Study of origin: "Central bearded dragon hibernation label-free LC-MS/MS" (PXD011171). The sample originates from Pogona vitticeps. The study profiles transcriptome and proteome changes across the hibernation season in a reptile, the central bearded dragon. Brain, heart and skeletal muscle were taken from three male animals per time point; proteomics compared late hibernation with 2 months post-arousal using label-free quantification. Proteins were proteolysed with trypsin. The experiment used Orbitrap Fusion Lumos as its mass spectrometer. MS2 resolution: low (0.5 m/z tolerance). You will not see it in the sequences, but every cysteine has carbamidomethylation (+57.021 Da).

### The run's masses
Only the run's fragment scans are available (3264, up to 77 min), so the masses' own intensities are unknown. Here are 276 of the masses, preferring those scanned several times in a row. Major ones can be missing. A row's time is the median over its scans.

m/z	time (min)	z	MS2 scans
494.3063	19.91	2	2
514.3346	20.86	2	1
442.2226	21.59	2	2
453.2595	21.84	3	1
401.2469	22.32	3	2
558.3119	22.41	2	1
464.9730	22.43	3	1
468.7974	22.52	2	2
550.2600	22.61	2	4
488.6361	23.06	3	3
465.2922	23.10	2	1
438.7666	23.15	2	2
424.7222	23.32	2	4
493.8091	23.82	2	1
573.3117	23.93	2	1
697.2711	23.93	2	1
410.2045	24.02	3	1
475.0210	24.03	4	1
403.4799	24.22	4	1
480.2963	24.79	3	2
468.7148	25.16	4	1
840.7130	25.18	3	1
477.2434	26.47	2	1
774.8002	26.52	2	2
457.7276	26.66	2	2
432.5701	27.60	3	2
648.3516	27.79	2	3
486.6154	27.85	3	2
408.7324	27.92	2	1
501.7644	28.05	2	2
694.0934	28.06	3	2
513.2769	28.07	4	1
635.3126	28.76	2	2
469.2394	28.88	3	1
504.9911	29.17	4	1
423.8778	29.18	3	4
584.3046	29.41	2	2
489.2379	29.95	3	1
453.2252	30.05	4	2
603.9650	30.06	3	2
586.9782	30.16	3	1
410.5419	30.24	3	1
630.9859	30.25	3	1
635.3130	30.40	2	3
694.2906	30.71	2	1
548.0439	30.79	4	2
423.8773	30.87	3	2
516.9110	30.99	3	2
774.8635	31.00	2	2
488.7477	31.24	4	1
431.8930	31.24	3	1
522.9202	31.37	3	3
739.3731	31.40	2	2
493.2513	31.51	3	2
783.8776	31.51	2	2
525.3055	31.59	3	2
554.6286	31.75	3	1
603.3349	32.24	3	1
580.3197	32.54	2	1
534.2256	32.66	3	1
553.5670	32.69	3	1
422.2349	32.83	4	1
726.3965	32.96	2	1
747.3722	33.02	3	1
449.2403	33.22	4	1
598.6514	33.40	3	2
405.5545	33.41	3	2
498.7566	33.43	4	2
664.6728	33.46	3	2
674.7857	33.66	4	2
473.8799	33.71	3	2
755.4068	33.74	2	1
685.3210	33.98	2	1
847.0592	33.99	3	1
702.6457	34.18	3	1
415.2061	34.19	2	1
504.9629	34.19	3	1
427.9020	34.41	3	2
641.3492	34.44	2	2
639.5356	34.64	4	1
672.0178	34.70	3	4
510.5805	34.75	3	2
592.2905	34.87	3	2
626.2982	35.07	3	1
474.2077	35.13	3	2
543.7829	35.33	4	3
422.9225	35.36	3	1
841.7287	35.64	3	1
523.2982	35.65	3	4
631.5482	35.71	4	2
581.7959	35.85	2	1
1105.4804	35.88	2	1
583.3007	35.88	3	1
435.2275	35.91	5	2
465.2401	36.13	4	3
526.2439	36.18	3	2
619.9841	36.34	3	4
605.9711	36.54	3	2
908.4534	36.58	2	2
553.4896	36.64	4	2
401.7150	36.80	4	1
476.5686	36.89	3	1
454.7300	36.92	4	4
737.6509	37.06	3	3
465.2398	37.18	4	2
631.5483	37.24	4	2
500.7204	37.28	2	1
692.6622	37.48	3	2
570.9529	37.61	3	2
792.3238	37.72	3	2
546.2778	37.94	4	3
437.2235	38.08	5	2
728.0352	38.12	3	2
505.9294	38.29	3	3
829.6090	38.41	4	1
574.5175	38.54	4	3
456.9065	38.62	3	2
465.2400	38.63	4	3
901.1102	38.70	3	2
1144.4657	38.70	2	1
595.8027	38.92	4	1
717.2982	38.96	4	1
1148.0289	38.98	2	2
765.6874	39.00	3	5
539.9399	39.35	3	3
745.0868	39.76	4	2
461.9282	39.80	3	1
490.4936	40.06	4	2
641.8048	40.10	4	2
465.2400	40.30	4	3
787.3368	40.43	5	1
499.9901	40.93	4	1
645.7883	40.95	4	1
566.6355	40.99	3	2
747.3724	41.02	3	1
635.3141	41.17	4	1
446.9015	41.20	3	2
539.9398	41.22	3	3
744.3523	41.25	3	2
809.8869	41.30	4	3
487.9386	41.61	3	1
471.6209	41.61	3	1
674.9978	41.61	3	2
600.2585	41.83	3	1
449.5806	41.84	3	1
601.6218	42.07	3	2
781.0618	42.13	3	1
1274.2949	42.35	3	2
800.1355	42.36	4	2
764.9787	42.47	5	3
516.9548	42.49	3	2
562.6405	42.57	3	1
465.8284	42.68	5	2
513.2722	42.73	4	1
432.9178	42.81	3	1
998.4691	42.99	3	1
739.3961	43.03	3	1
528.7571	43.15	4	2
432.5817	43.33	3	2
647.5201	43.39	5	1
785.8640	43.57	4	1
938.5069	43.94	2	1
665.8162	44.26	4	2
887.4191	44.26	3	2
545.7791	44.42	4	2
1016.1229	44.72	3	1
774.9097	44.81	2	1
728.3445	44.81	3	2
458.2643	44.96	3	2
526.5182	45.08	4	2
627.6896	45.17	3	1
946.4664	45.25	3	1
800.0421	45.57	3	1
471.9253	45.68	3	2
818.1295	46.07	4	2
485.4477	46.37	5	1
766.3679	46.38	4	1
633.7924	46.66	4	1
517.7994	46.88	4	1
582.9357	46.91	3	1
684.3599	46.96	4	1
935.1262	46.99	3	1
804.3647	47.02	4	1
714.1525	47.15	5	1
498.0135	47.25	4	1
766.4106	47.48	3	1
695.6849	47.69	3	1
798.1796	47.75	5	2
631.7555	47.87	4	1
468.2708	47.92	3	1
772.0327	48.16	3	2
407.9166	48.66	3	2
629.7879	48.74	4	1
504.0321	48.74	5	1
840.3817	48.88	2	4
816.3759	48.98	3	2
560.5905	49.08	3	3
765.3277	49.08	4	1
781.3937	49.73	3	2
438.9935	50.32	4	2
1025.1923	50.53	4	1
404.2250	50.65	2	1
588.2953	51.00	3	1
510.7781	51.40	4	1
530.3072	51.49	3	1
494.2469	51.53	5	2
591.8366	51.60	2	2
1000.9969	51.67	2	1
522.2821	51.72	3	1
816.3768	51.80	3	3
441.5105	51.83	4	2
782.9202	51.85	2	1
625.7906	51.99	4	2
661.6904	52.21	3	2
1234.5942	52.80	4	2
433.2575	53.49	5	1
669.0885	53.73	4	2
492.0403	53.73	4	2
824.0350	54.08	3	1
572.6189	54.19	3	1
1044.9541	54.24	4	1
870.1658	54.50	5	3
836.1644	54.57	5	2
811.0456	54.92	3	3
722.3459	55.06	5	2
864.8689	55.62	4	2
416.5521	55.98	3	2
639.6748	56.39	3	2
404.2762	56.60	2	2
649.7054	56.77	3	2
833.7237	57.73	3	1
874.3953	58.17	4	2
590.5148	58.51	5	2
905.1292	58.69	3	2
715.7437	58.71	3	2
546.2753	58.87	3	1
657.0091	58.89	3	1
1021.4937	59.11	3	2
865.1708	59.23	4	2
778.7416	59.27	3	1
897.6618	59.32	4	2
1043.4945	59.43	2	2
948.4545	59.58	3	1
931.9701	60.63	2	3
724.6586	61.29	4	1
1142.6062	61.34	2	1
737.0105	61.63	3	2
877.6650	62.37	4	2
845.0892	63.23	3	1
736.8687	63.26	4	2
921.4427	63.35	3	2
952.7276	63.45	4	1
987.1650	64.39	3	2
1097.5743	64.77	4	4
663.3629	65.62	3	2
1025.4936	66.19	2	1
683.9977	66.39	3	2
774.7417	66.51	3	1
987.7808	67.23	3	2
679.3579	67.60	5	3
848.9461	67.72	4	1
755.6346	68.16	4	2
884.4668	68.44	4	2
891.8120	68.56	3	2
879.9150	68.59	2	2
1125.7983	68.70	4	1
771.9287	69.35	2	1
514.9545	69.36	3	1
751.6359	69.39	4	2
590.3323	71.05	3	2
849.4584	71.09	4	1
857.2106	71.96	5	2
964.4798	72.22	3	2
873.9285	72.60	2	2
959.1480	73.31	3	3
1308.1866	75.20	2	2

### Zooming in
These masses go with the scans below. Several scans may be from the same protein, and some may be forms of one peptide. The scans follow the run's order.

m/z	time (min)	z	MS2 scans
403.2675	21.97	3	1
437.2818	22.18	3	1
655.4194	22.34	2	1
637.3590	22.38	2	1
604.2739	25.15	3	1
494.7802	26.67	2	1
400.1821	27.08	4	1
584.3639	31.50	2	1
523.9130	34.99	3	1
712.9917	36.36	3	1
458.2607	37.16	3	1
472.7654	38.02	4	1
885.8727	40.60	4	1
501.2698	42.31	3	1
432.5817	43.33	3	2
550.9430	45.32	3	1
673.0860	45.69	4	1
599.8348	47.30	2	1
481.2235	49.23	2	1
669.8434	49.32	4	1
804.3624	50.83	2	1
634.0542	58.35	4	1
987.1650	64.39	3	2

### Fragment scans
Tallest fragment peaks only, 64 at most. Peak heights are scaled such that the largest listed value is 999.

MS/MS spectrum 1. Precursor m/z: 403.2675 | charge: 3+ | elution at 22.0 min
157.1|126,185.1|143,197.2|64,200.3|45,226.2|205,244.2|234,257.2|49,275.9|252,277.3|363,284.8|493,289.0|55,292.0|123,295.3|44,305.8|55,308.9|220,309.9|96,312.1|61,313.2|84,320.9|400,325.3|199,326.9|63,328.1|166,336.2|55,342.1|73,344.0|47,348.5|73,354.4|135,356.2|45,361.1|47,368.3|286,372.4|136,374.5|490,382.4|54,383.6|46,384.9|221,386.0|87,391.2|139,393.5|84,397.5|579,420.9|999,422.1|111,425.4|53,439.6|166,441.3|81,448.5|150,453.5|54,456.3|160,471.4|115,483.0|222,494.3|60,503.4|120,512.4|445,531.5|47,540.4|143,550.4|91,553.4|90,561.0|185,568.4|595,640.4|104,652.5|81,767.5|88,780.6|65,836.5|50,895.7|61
Assigned peaks: 244.2 -> y2+ | 372.4 -> y3+ | 471.4 -> y4+ | 568.4 -> y5+ | 284.8 -> y5++ | 767.5 -> y7+ | 895.7 -> y8+ | 448.5 -> y8++ | 561.0 -> y10++ | 374.5 -> y10+++ | 185.1 -> b2+ | 313.2 -> b3+ | 441.3 -> b4+ | 640.4 -> b6+ | 320.9 -> b6++ | 836.5 -> b8+ | 483.0 -> b9++ | 531.5 -> b10++ | 226.2 -> y2-H2O+ | 295.3 -> b3-H2O+ | 494.3 -> b5-H2O+ | 157.1 -> a2+ or b3++ | 512.4 -> y9++ or b5+ | 397.5 -> prec-H2O+++
Ranking:
#1 SPKKAKPVKPK, near certain, 99%

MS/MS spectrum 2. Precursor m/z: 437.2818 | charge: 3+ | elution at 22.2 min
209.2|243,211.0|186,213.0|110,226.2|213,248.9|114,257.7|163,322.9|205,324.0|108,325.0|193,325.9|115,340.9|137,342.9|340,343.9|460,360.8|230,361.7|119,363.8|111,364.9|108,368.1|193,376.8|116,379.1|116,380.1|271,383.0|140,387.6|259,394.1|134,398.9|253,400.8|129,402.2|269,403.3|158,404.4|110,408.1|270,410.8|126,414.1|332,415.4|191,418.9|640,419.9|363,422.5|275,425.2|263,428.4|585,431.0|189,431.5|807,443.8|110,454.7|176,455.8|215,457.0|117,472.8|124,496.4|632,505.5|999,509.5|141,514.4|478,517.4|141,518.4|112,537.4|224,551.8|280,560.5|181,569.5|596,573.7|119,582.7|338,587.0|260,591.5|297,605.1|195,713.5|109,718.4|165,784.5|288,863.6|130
Assigned peaks: 514.4 -> y5+ | 713.5 -> y7+ | 784.5 -> y8+ | 505.5 -> y10++ | 569.5 -> y11++ | 605.1 -> y12++ | 398.9 -> b8++ | 582.7 -> b12++ | 496.4 -> y5-H2O+ | 431.5 -> prec-H2O+++
Ranking:
#1 TAKPKAAKPKAAK, near certain, 99%

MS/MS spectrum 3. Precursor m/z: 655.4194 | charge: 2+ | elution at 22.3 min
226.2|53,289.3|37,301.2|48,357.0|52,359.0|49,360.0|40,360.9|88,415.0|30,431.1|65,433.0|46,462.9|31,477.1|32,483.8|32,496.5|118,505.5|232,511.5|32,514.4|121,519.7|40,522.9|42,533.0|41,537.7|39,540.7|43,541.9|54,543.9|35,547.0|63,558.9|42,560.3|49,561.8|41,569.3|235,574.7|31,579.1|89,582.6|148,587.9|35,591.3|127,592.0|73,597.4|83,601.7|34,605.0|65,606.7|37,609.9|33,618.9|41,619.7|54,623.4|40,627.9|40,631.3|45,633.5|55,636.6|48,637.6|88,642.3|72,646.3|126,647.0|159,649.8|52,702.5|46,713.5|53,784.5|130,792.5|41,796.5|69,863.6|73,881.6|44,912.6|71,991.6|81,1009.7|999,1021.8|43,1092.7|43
Same neutral mass as scan 2, in a different charge state and at about the same time. Recurring here: that scan's b12++, y5+, y7+, y8+ and y10++.
Assigned peaks: 289.3 -> y3+ | 514.4 -> y5+ | 713.5 -> y7+ | 784.5 -> y8+ | 912.6 -> y9+ | 1009.7 -> y10+ | 505.5 -> y10++ | 301.2 -> b3+ | 597.4 -> b6+ | 796.5 -> b8+ | 1021.8 -> b10+ | 1092.7 -> b11+ | 582.6 -> b12++ | 991.6 -> y10-H2O+ | 496.5 -> y5-H2O+ or y10-H2O++ | 569.3 -> y11++ or a6+ | 646.3 -> prec-H2O++
Ranking:
#1 TAKPKAAKPKAAK, near certain, 99%

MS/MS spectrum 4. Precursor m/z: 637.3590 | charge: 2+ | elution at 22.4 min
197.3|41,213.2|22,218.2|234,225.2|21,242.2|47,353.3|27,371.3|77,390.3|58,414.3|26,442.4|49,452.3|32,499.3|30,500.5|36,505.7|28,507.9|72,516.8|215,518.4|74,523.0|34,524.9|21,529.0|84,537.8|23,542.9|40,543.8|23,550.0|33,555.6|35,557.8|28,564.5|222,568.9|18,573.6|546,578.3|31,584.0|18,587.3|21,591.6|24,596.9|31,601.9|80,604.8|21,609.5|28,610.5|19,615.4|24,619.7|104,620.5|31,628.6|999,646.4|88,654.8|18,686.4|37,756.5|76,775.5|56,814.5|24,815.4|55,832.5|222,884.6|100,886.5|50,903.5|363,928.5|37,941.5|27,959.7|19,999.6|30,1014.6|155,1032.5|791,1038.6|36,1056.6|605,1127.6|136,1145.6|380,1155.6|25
Assigned peaks: no assignments
Ranking: unidentified

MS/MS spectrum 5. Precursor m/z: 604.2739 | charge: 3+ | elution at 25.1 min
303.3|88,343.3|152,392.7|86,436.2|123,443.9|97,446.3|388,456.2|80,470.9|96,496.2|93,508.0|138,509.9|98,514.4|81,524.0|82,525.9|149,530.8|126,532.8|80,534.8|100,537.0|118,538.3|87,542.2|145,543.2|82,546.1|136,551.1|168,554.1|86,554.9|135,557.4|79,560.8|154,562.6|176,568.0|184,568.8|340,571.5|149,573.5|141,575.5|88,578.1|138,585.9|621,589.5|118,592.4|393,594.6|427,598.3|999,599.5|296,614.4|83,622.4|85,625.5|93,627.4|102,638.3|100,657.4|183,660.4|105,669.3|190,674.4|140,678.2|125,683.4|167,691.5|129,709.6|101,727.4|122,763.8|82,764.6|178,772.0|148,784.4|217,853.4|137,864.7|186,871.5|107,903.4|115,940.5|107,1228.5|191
Assigned peaks: 446.3 -> y4+ | 727.4 -> y7+ | 784.4 -> y8+ | 871.5 -> y9+ | 436.2 -> y9++ | 622.4 -> b5+ | 853.4 -> b8+ | 940.5 -> b9+ | 571.5 -> b12++ | 1228.5 -> b13+ | 683.4 -> b14++ | 470.9 -> b9++ or y10-H2O++ | 514.4 -> b10++ or y16+++ | 598.3 -> prec-H2O+++
Ranking:
#1 NRTYSSSGSSGGSHPSSR, near certain, 99%

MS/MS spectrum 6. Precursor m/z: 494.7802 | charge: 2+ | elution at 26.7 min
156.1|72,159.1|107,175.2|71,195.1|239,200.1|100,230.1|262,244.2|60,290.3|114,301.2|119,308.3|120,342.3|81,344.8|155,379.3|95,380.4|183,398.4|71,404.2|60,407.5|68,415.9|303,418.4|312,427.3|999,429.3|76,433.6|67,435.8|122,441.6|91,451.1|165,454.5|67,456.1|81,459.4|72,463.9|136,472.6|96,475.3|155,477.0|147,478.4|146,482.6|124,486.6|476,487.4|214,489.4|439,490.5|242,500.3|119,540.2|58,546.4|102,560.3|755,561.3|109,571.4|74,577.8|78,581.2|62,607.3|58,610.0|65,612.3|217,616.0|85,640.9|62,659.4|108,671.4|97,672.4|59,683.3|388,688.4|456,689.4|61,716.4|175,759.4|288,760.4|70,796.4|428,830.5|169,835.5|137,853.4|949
Assigned peaks: 175.2 -> y1+ | 418.4 -> y4+ | 489.4 -> y5+ | 560.3 -> y6+ | 688.4 -> y7+ | 344.8 -> y7++ | 759.4 -> y8+ | 380.4 -> y8++ | 830.5 -> y9+ | 415.9 -> y9++ | 159.1 -> b2+ | 230.1 -> b3+ | 301.2 -> b4+ | 429.3 -> b5+ | 500.3 -> b6+ | 571.4 -> b7+ | 796.4 -> b10-H2O+ | 486.6 -> prec-NH3++ | 561.3 -> y6+ isotope | 689.4 -> y7+ isotope | 760.4 -> y8+ isotope
Ranking:
#1 SAAAKAAAATR, near certain, 99%

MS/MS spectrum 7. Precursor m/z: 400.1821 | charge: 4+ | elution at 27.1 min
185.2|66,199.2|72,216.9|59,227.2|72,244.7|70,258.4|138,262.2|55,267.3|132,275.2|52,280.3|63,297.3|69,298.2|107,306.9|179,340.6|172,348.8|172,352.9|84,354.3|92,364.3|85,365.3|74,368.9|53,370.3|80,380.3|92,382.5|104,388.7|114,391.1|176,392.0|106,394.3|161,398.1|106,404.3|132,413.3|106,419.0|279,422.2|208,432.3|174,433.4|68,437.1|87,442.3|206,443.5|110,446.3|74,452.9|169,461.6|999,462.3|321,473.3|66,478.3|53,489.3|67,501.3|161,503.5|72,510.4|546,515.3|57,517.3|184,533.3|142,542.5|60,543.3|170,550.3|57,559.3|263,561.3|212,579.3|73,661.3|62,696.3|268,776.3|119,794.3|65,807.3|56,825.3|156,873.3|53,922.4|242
Assigned peaks: 262.2 -> y2+ | 422.2 -> y3+ | 559.3 -> y4+ | 280.3 -> y4++ | 696.3 -> y5+ | 348.8 -> y5++ | 825.3 -> y6+ | 413.3 -> y6++ | 922.4 -> y7+ | 461.6 -> y7++ | 510.4 -> y8++ | 478.3 -> b4+ | 579.3 -> b5+ | 807.3 -> y6-H2O+ | 452.9 -> y7-H2O++ | 297.3 -> b3-H2O+ | 298.2 -> b3-NH3+
Ranking:
#1 EGKYTPPEHHCDK, near certain, 99%

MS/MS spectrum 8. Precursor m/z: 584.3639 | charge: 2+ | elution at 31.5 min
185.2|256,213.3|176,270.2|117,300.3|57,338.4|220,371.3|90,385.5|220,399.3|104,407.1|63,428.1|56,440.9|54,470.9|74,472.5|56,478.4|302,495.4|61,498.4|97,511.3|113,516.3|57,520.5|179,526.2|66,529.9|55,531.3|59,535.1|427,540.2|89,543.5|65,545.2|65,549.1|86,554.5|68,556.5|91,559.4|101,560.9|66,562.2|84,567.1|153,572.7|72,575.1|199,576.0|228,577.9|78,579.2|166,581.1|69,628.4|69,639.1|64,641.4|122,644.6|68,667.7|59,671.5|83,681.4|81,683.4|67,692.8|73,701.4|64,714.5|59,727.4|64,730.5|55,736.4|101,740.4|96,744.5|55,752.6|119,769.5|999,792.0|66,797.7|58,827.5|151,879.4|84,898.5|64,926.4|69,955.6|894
Assigned peaks: 559.4 -> y4+ | 769.5 -> y6+ | 385.5 -> y6++ | 898.5 -> y7+ | 955.6 -> y8+ | 478.4 -> y8++ | 535.1 -> y9++ | 213.3 -> b2+ | 270.2 -> b3+ | 399.3 -> b4+ | 185.2 -> a2+ | 371.3 -> a4+
Ranking:
#1 VLGEPIQKRK, very likely, 90%

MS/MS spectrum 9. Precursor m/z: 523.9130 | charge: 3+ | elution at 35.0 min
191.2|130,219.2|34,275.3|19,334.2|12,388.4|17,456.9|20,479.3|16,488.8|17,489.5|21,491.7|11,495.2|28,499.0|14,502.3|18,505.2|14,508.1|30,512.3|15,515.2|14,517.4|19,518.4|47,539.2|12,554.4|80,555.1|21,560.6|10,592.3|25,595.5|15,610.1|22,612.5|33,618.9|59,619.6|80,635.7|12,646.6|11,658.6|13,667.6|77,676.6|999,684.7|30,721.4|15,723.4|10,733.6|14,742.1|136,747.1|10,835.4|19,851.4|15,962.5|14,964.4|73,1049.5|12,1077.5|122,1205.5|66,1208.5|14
Assigned peaks: 554.4 -> y9++ | 618.9 -> y10++ | 676.6 -> y11++ | 742.1 -> y12++ | 495.2 -> y12+++ | 219.2 -> b2+ | 610.1 -> y10-H2O++ | 667.6 -> y11-H2O++ | 191.2 -> a2+
Ranking:
#1 SMDEMRSSEELKK, near certain, 99%

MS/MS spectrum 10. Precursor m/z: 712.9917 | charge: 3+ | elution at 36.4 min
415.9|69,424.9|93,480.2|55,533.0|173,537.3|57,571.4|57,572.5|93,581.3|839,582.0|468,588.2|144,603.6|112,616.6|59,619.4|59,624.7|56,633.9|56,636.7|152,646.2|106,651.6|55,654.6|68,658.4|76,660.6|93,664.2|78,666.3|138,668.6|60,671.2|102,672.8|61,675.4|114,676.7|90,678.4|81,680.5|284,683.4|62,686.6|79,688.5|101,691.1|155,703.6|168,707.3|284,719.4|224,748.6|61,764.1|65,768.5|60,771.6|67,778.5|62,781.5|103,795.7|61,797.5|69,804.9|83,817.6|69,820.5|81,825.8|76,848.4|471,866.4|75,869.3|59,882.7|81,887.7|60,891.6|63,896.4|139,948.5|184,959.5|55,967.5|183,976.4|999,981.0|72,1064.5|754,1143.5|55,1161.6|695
Assigned peaks: 666.3 -> y5+ | 781.5 -> y6+ | 896.4 -> y7+ | 967.5 -> y8+ | 1064.5 -> y9+ | 533.0 -> y9++ | 1161.6 -> y10+ | 581.3 -> y10++ | 588.2 -> b5+ | 719.4 -> b6+ | 848.4 -> b7+ | 976.4 -> b8+ | 537.3 -> b9++ | 1143.5 -> y10-H2O+ | 959.5 -> b8-NH3+ | 707.3 -> prec-H2O+++
Ranking:
#1 SRENTMEQPPADDYAKER, near certain, 99%

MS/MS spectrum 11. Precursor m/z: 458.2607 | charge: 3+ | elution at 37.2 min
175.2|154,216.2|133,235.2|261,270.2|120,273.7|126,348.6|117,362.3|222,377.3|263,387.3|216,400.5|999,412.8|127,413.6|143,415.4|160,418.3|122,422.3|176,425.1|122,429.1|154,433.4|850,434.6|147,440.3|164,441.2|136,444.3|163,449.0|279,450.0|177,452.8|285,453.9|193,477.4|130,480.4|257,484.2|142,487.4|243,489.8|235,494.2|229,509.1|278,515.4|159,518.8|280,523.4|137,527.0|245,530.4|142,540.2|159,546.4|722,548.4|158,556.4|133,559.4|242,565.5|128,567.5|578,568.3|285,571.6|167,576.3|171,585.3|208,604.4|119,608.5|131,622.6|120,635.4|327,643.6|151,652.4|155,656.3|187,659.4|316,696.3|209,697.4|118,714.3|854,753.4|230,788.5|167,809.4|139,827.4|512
Assigned peaks: 362.3 -> y3+ | 433.4 -> y4+ | 546.4 -> y5+ | 659.4 -> y6+ | 788.5 -> y7+ | 387.3 -> b3+ | 484.2 -> b4+ | 585.3 -> b5+ | 714.3 -> b6+ | 827.4 -> b7+ | 415.4 -> y4-H2O+ | 696.3 -> b6-H2O+ | 809.4 -> b7-H2O+ | 434.6 -> y4+ isotope | 697.4 -> b6-H2O+ isotope
Ranking:
#1 KEEPTELLASKK, near certain, 99%

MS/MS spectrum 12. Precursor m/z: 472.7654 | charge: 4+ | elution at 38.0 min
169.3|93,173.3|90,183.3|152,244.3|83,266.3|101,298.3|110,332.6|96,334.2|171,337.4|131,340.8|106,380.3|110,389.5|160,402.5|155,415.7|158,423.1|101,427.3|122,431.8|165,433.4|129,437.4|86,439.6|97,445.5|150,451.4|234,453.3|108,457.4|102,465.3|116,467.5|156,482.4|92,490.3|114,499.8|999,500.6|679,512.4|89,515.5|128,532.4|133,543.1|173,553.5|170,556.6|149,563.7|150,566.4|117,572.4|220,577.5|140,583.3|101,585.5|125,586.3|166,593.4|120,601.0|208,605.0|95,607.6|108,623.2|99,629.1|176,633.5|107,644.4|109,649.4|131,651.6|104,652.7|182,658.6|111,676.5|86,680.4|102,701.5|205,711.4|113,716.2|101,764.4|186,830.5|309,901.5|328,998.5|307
Assigned peaks: 402.5 -> y3+ | 515.5 -> y4+ | 572.4 -> y5+ | 701.5 -> y6+ | 830.5 -> y7+ | 901.5 -> y8+ | 451.4 -> y8++ | 998.5 -> y9+ | 499.8 -> y9++ | 556.6 -> y10++ | 605.0 -> y11++ | 169.3 -> b3++ | 465.3 -> b4+ | 593.4 -> b5+ | 680.4 -> b6+ | 340.8 -> b6++ | 389.5 -> b7++
Ranking:
#1 AQHQKSPLPAEEGLKVR, near certain, 99%

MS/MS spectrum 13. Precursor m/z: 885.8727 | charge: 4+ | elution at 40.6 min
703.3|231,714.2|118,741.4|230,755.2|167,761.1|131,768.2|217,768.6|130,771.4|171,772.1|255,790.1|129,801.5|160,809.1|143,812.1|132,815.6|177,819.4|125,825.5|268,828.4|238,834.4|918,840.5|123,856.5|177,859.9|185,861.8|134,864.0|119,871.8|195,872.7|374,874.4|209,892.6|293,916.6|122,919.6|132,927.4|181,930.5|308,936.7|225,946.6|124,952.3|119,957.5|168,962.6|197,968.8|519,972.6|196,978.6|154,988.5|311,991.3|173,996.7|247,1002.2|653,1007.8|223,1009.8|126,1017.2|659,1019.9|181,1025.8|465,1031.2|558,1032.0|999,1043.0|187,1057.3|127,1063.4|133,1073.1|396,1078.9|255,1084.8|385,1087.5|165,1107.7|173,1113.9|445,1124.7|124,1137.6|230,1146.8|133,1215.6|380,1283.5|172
Assigned peaks: 741.4 -> y6+ | 828.4 -> y7+ | 988.5 -> y8+ | 1087.5 -> y9+ | 1215.6 -> y11+ | 936.7 -> y17++ | 1073.1 -> y19++ | 930.5 -> y25+++ | 968.8 -> y26+++ | 1002.2 -> y27+++ | 1031.2 -> y28+++ | 1084.8 -> y29+++ | 1113.9 -> y30+++
Ranking:
#1 DSSCSTNNGGCKQICENSPTKGAVCSCVSGYR, near certain, 99%

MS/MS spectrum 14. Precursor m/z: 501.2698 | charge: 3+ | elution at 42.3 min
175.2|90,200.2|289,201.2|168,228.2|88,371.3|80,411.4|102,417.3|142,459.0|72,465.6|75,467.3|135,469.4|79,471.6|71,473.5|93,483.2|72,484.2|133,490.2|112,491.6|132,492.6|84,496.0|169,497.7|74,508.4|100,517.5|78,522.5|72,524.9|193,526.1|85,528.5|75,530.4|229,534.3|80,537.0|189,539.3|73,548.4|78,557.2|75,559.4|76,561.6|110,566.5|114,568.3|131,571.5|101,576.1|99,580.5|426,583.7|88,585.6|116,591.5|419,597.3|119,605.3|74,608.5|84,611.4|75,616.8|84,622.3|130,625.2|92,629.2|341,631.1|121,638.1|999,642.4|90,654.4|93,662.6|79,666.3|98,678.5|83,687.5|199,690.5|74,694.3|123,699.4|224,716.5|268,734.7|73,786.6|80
Assigned peaks: 175.2 -> y1+ | 417.3 -> y3+ | 530.4 -> y4+ | 716.5 -> y6+ | 508.4 -> y9++ | 537.0 -> y10++ | 580.5 -> y11++ | 638.1 -> y12++ | 228.2 -> b2+ | 786.6 -> b8+ | 611.4 -> y5-H2O+ | 200.2 -> a2+ | 629.2 -> y5+ or y12-H2O++
Ranking:
#1 NLDSGGNKSVLLER, near certain, 99%

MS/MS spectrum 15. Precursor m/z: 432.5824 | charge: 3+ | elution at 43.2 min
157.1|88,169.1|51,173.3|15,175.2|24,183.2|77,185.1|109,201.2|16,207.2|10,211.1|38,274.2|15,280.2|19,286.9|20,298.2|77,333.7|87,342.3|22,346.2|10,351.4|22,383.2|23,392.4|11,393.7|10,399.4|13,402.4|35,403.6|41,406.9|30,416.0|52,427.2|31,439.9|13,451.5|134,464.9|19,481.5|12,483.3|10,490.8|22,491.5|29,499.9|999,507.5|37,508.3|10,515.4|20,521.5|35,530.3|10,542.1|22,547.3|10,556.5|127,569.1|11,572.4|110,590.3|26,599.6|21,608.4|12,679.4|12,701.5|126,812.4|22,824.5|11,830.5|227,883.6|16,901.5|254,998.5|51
Compared with scan 12, the neutral mass is about 592.31 Da lighter. Recurring here: scan 12's y5+, y6+, y7+, y8+, y8++, y9+, y9++ and y10++.
Assigned peaks: 175.2 -> y1+ | 402.4 -> y3+ | 572.4 -> y5+ | 286.9 -> y5++ | 701.5 -> y6+ | 351.4 -> y6++ | 830.5 -> y7+ | 416.0 -> y7++ | 901.5 -> y8+ | 451.5 -> y8++ | 998.5 -> y9+ | 499.9 -> y9++ | 333.7 -> y9+++ | 556.5 -> y10++ | 185.1 -> b2+ | 298.2 -> b3+ | 342.3 -> y6-H2O++ | 812.4 -> y7-H2O+ | 406.9 -> y7-H2O++ | 490.8 -> y9-H2O++ | 157.1 -> a2+ or y1-H2O+
Ranking:
#1 SPLPAEEGLKVR, near certain, 99%

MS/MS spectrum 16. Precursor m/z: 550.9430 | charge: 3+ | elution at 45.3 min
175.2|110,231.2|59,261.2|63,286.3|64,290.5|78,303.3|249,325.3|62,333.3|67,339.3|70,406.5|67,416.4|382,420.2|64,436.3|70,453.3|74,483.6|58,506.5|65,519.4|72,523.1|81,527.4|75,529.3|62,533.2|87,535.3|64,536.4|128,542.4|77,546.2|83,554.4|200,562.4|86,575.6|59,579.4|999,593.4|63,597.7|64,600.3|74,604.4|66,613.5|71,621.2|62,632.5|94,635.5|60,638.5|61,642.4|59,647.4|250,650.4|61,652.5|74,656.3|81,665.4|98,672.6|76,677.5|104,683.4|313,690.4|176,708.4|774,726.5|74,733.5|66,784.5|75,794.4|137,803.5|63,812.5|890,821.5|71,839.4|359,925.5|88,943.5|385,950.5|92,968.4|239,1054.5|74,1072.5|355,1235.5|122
Assigned peaks: 175.2 -> y1+ | 303.3 -> y2+ | 416.4 -> y3+ | 579.4 -> y4+ | 708.4 -> y5+ | 839.4 -> y6+ | 420.2 -> y6++ | 968.4 -> y7+ | 339.3 -> b3+ | 453.3 -> b4+ | 554.4 -> b5+ | 683.4 -> b6+ | 812.5 -> b7+ | 943.5 -> b8+ | 1072.5 -> b9+ | 1235.5 -> b10+ | 286.3 -> y2-NH3+ | 562.4 -> y4-NH3+ | 690.4 -> y5-H2O+ | 821.5 -> y6-H2O+ | 950.5 -> y7-H2O+ | 436.3 -> b4-NH3+ | 536.4 -> b5-H2O+ | 665.4 -> b6-H2O+ | 333.3 -> b6-H2O++ | 794.4 -> b7-H2O+ | 925.5 -> b8-H2O+
Ranking:
#1 KPINTEEMEYIQR, near certain, 99%

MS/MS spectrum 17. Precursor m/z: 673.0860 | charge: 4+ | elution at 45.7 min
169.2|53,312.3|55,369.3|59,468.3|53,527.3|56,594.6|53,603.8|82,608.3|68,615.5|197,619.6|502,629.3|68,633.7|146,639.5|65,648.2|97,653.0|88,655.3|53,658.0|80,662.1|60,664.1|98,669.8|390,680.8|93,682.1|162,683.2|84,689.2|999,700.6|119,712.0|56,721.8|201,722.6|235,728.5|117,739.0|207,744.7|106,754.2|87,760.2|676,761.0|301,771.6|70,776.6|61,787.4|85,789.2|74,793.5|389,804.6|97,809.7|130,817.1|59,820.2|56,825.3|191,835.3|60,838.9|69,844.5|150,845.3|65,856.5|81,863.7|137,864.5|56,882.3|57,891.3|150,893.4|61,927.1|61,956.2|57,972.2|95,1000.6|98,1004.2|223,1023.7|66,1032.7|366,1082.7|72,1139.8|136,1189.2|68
Assigned peaks: 615.5 -> y5+ | 728.5 -> y6+ | 856.5 -> y7+ | 680.8 -> y11++ | 809.7 -> y13++ | 891.3 -> y14++ | 594.6 -> y14+++ | 1004.2 -> y16++ | 669.8 -> y16+++ | 1032.7 -> y17++ | 1139.8 -> y19++ | 760.2 -> y19+++ | 1189.2 -> y20++ | 793.5 -> y20+++ | 863.7 -> y23+++ | 722.6 -> b14++ | 1023.7 -> y17-H2O++ | 608.3 -> b7-H2O+
Ranking:
#1 TGGPVDVGPEYEKNM[Oxidation]NEQIAKLQR, near certain, 99%

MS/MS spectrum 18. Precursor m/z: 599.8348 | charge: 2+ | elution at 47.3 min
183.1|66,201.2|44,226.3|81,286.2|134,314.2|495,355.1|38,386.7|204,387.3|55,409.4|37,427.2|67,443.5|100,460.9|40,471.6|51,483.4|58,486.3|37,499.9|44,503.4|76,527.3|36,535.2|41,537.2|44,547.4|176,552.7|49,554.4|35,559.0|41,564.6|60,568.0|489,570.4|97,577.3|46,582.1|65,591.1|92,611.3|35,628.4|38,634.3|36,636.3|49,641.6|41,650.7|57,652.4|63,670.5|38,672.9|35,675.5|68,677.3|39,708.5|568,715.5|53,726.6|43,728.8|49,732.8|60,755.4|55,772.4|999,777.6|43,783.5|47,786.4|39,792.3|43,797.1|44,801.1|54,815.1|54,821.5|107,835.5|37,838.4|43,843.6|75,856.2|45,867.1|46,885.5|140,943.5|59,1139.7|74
Assigned peaks: 547.4 -> y4+ | 675.5 -> y5+ | 772.4 -> y6+ | 386.7 -> y6++ | 885.5 -> y7+ | 443.5 -> y7++ | 499.9 -> y8++ | 201.2 -> b2+ | 314.2 -> b3+ | 427.2 -> b4+ | 652.4 -> b6+ | 755.4 -> y6-NH3+ | 183.1 -> b2-H2O+ | 409.4 -> b4-H2O+ | 286.2 -> a3+ | 591.1 -> prec-H2O++
Ranking:
#1 [Acetyl]-SALLPKPQM[Oxidation]R, near certain, 99%

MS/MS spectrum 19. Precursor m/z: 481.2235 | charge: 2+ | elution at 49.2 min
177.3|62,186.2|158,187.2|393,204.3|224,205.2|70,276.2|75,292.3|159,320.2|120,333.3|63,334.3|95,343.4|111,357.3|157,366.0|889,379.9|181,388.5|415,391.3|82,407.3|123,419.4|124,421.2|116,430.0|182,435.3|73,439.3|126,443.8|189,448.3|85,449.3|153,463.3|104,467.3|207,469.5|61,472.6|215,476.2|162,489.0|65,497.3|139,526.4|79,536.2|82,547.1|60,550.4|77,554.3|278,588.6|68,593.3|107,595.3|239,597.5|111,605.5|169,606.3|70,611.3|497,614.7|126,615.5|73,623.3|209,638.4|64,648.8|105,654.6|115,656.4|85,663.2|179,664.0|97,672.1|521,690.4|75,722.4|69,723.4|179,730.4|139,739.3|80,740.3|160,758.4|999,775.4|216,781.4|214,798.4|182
Assigned peaks: 204.3 -> y2+ | 798.4 -> y7+ | 292.3 -> b2+ | 407.3 -> b3+ | 554.3 -> b4+ | 611.3 -> b5+ | 758.4 -> b6+ | 333.3 -> y3-H2O+ | 781.4 -> y7-NH3+ | 536.2 -> b4-H2O+ | 593.3 -> b5-H2O+ | 740.3 -> b6-H2O+
Ranking:
#1 YKDFGFQG, very likely, 95%

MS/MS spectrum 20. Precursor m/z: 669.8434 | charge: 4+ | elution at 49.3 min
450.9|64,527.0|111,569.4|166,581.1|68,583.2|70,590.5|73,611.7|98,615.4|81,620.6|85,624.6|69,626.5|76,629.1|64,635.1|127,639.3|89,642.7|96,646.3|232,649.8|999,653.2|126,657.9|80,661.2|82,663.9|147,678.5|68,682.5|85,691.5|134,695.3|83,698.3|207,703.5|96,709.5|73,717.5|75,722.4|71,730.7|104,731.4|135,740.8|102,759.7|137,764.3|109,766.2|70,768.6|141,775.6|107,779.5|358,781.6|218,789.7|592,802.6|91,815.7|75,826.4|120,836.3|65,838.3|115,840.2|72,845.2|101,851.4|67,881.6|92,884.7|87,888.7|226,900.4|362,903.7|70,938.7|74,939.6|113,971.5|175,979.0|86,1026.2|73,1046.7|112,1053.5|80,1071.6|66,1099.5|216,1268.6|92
Assigned peaks: 779.5 -> y7+ | 939.6 -> y8+ | 1053.5 -> y9+ | 1268.6 -> y11+ | 691.5 -> y12++ | 740.8 -> y13++ | 789.7 -> y14++ | 703.5 -> y19+++ | 569.4 -> b5+ | 900.4 -> b8+ | 450.9 -> b8++ | 971.5 -> b9+ | 1099.5 -> b10+ | 639.3 -> b12-H2O++ | 1071.6 -> a10+ | 682.5 -> y6+ or y12-H2O++
Ranking:
#1 RLEGIESDAQPVLSQNCPGLVTHR, near certain, 99%

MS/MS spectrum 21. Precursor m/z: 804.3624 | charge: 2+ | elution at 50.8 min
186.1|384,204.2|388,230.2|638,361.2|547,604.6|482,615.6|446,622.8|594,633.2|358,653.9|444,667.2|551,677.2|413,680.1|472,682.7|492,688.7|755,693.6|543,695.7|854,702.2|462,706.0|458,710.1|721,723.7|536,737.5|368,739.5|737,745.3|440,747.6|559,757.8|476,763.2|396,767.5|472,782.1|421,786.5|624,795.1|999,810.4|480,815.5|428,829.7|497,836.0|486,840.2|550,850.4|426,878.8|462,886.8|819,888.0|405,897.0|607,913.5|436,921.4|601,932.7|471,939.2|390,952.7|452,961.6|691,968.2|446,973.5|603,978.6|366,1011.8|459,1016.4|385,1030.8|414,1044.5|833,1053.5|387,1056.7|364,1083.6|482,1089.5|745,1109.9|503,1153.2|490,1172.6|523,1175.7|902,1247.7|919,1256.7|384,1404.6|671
Relative to scan 19, the neutral mass is about 646.28 Da heavier. The peaks in common include scan 19's y2+. Shifted by that mass: that scan's b3+ to 1053.5 (b9+ here), b6+ to 1404.6 (b12+ here).
Assigned peaks: 204.2 -> y2+ | 961.6 -> y8+ | 1089.5 -> y9+ | 1247.7 -> y11+ | 747.6 -> y13++ | 230.2 -> b2+ | 361.2 -> b3+ | 810.4 -> b7+ | 1053.5 -> b9+ | 1404.6 -> b12+
Ranking:
#1 NDMASKYKDFGFQG, near certain, 99%

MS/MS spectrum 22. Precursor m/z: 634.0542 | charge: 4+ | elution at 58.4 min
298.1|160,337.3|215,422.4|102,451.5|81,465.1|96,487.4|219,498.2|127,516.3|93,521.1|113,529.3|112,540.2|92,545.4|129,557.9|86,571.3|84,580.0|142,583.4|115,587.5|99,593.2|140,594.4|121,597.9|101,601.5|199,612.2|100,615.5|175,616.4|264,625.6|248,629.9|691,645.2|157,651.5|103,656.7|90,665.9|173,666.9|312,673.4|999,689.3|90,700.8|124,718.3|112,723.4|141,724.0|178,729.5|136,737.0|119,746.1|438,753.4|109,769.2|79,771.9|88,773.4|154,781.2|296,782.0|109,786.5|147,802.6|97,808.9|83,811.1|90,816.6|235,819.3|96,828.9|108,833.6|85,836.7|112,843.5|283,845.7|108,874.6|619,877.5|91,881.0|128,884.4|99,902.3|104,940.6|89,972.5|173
Assigned peaks: 487.4 -> y4+ | 616.4 -> y5+ | 673.4 -> y6+ | 786.5 -> y7+ | 843.5 -> y8+ | 666.9 -> y12++ | 723.4 -> y13++ | 816.6 -> y14++ | 881.0 -> y15++ | 298.1 -> b2+ | 645.2 -> b5+ | 773.4 -> b6+ | 601.5 -> b9++ | 665.9 -> b10++ | 746.1 -> b11++ | 874.6 -> b14++ | 498.2 -> b4-H2O+ | 884.4 -> b7-H2O+ | 629.9 -> prec-H2O++++
Ranking:
#1 CHAFEKEWLECAEGIGELRAK, near certain, 99%

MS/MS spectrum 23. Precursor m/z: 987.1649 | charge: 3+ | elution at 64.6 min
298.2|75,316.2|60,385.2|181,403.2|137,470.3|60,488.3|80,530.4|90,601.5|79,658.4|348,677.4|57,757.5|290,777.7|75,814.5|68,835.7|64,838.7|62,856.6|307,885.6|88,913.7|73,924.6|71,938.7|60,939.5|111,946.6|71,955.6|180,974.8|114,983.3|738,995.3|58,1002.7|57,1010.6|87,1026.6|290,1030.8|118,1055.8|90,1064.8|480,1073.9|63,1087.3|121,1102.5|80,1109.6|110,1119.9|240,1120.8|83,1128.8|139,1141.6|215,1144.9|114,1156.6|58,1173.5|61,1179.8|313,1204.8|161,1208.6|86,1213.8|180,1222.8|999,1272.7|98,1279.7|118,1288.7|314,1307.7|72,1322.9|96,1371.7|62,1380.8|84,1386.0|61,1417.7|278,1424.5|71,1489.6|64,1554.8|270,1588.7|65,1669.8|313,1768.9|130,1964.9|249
Assigned peaks: 530.4 -> y6+ | 601.5 -> y7+ | 658.4 -> y8+ | 757.5 -> y9+ | 856.6 -> y10+ | 955.6 -> y11+ | 1026.6 -> y12+ | 1141.6 -> y13+ | 1288.7 -> y14+ | 1417.7 -> y15+ | 1554.8 -> y16+ | 777.7 -> y16++ | 1669.8 -> y17+ | 835.7 -> y17++ | 1768.9 -> y18+ | 1964.9 -> y20+ | 983.3 -> y20++ | 1064.8 -> y21++ | 1128.8 -> y22++ | 1222.8 -> y24++ | 1322.9 -> y26++ | 316.2 -> b3+ | 403.2 -> b4+ | 1102.5 -> b20++ | 1213.8 -> y24-H2O++ | 298.2 -> b3-H2O+ | 385.2 -> b4-H2O+ | 814.5 -> b8-H2O+ | 1173.5 -> b11-H2O+ | 488.3 -> a5+ | 1272.7 -> b25++ or b12-H2O+
Ranking:
#1 ISDSISTQYPVVDHEFDAVVVGAGGAGLR, near certain, 99%

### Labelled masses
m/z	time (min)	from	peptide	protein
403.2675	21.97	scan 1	SPKKAKPVKPK	H1-4
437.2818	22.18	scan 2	TAKPKAAKPKAAK	H1-4
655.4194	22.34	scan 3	TAKPKAAKPKAAK	H1-4
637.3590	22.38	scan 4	unassigned	-
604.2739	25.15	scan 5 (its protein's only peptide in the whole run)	NRTYSSSGSSGGSHPSSR	ABI2 (rests on one peptide)
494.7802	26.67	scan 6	SAAAKAAAATR	HMGB3
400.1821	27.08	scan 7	EGKYTPPEHHCDK	NDUFS5
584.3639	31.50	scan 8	VLGEPIQKRK	TGM2
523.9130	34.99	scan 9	SMDEMRSSEELKK	Myoglobin (A0A6J0T7B6)
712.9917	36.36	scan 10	SRENTMEQPPADDYAKER	DARS1
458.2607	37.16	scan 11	KEEPTELLASKK	KANK2
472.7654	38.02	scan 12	AQHQKSPLPAEEGLKVR	TGM2
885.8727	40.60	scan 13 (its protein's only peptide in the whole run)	DSSCSTNNGGCKQICENSPTKGAVCSCVSGYR	Coagulation factor IX-like (A0A6J0UIC3) (rests on one peptide)
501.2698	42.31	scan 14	NLDSGGNKSVLLER	Scaffold attachment factor B1-like isoform X1 (A0A6J0TMR0)
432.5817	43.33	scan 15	SPLPAEEGLKVR	TGM2
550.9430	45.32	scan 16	KPINTEEMEYIQR	Centromere protein H isoform X2 (A0ABM5FTS3)
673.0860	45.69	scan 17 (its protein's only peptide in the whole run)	TGGPVDVGPEYEKNM[Oxidation]NEQIAKLQR	ATP5PF (rests on one peptide)
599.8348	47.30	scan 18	[Acetyl]-SALLPKPQM[Oxidation]R	COX6C
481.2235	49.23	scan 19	YKDFGFQG	Myoglobin (A0A6J0T7B6)
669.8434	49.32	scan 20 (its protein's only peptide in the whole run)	RLEGIESDAQPVLSQNCPGLVTHR	SVIL (rests on one peptide)
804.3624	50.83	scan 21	NDMASKYKDFGFQG	Myoglobin (A0A6J0T7B6)
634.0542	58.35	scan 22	CHAFEKEWLECAEGIGELRAK	NDUFS5
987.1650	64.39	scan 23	ISDSISTQYPVVDHEFDAVVVGAGGAGLR	SDHA

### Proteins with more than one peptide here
- Scans 1, 2 and 3: 2 peptides of Histone H1.4 (H1-4, A0A6J0T843). These scans cover residues 168-178 and 194-206 of its 215 residues.
- Scans 7 and 22: 2 peptides of NADH dehydrogenase [ubiquinone] iron-sulfur protein 5 (NDUFS5, A0A6J0UDM3). These scans cover residues 33-53 and 89-101 of its 101 residues.
- Scans 8, 12 and 15: 3 peptides of Protein-glutamine gamma-glutamyltransferase 2 (TGM2, A0ABM5G4V5). These scans cover residues 458-474 and 591-600 of its 687 residues.
- Scans 9, 19 and 21: 3 peptides of Myoglobin (MB, A0A6J0T7B6). These scans cover residues 52-64 and 141-154 of its 154 residues.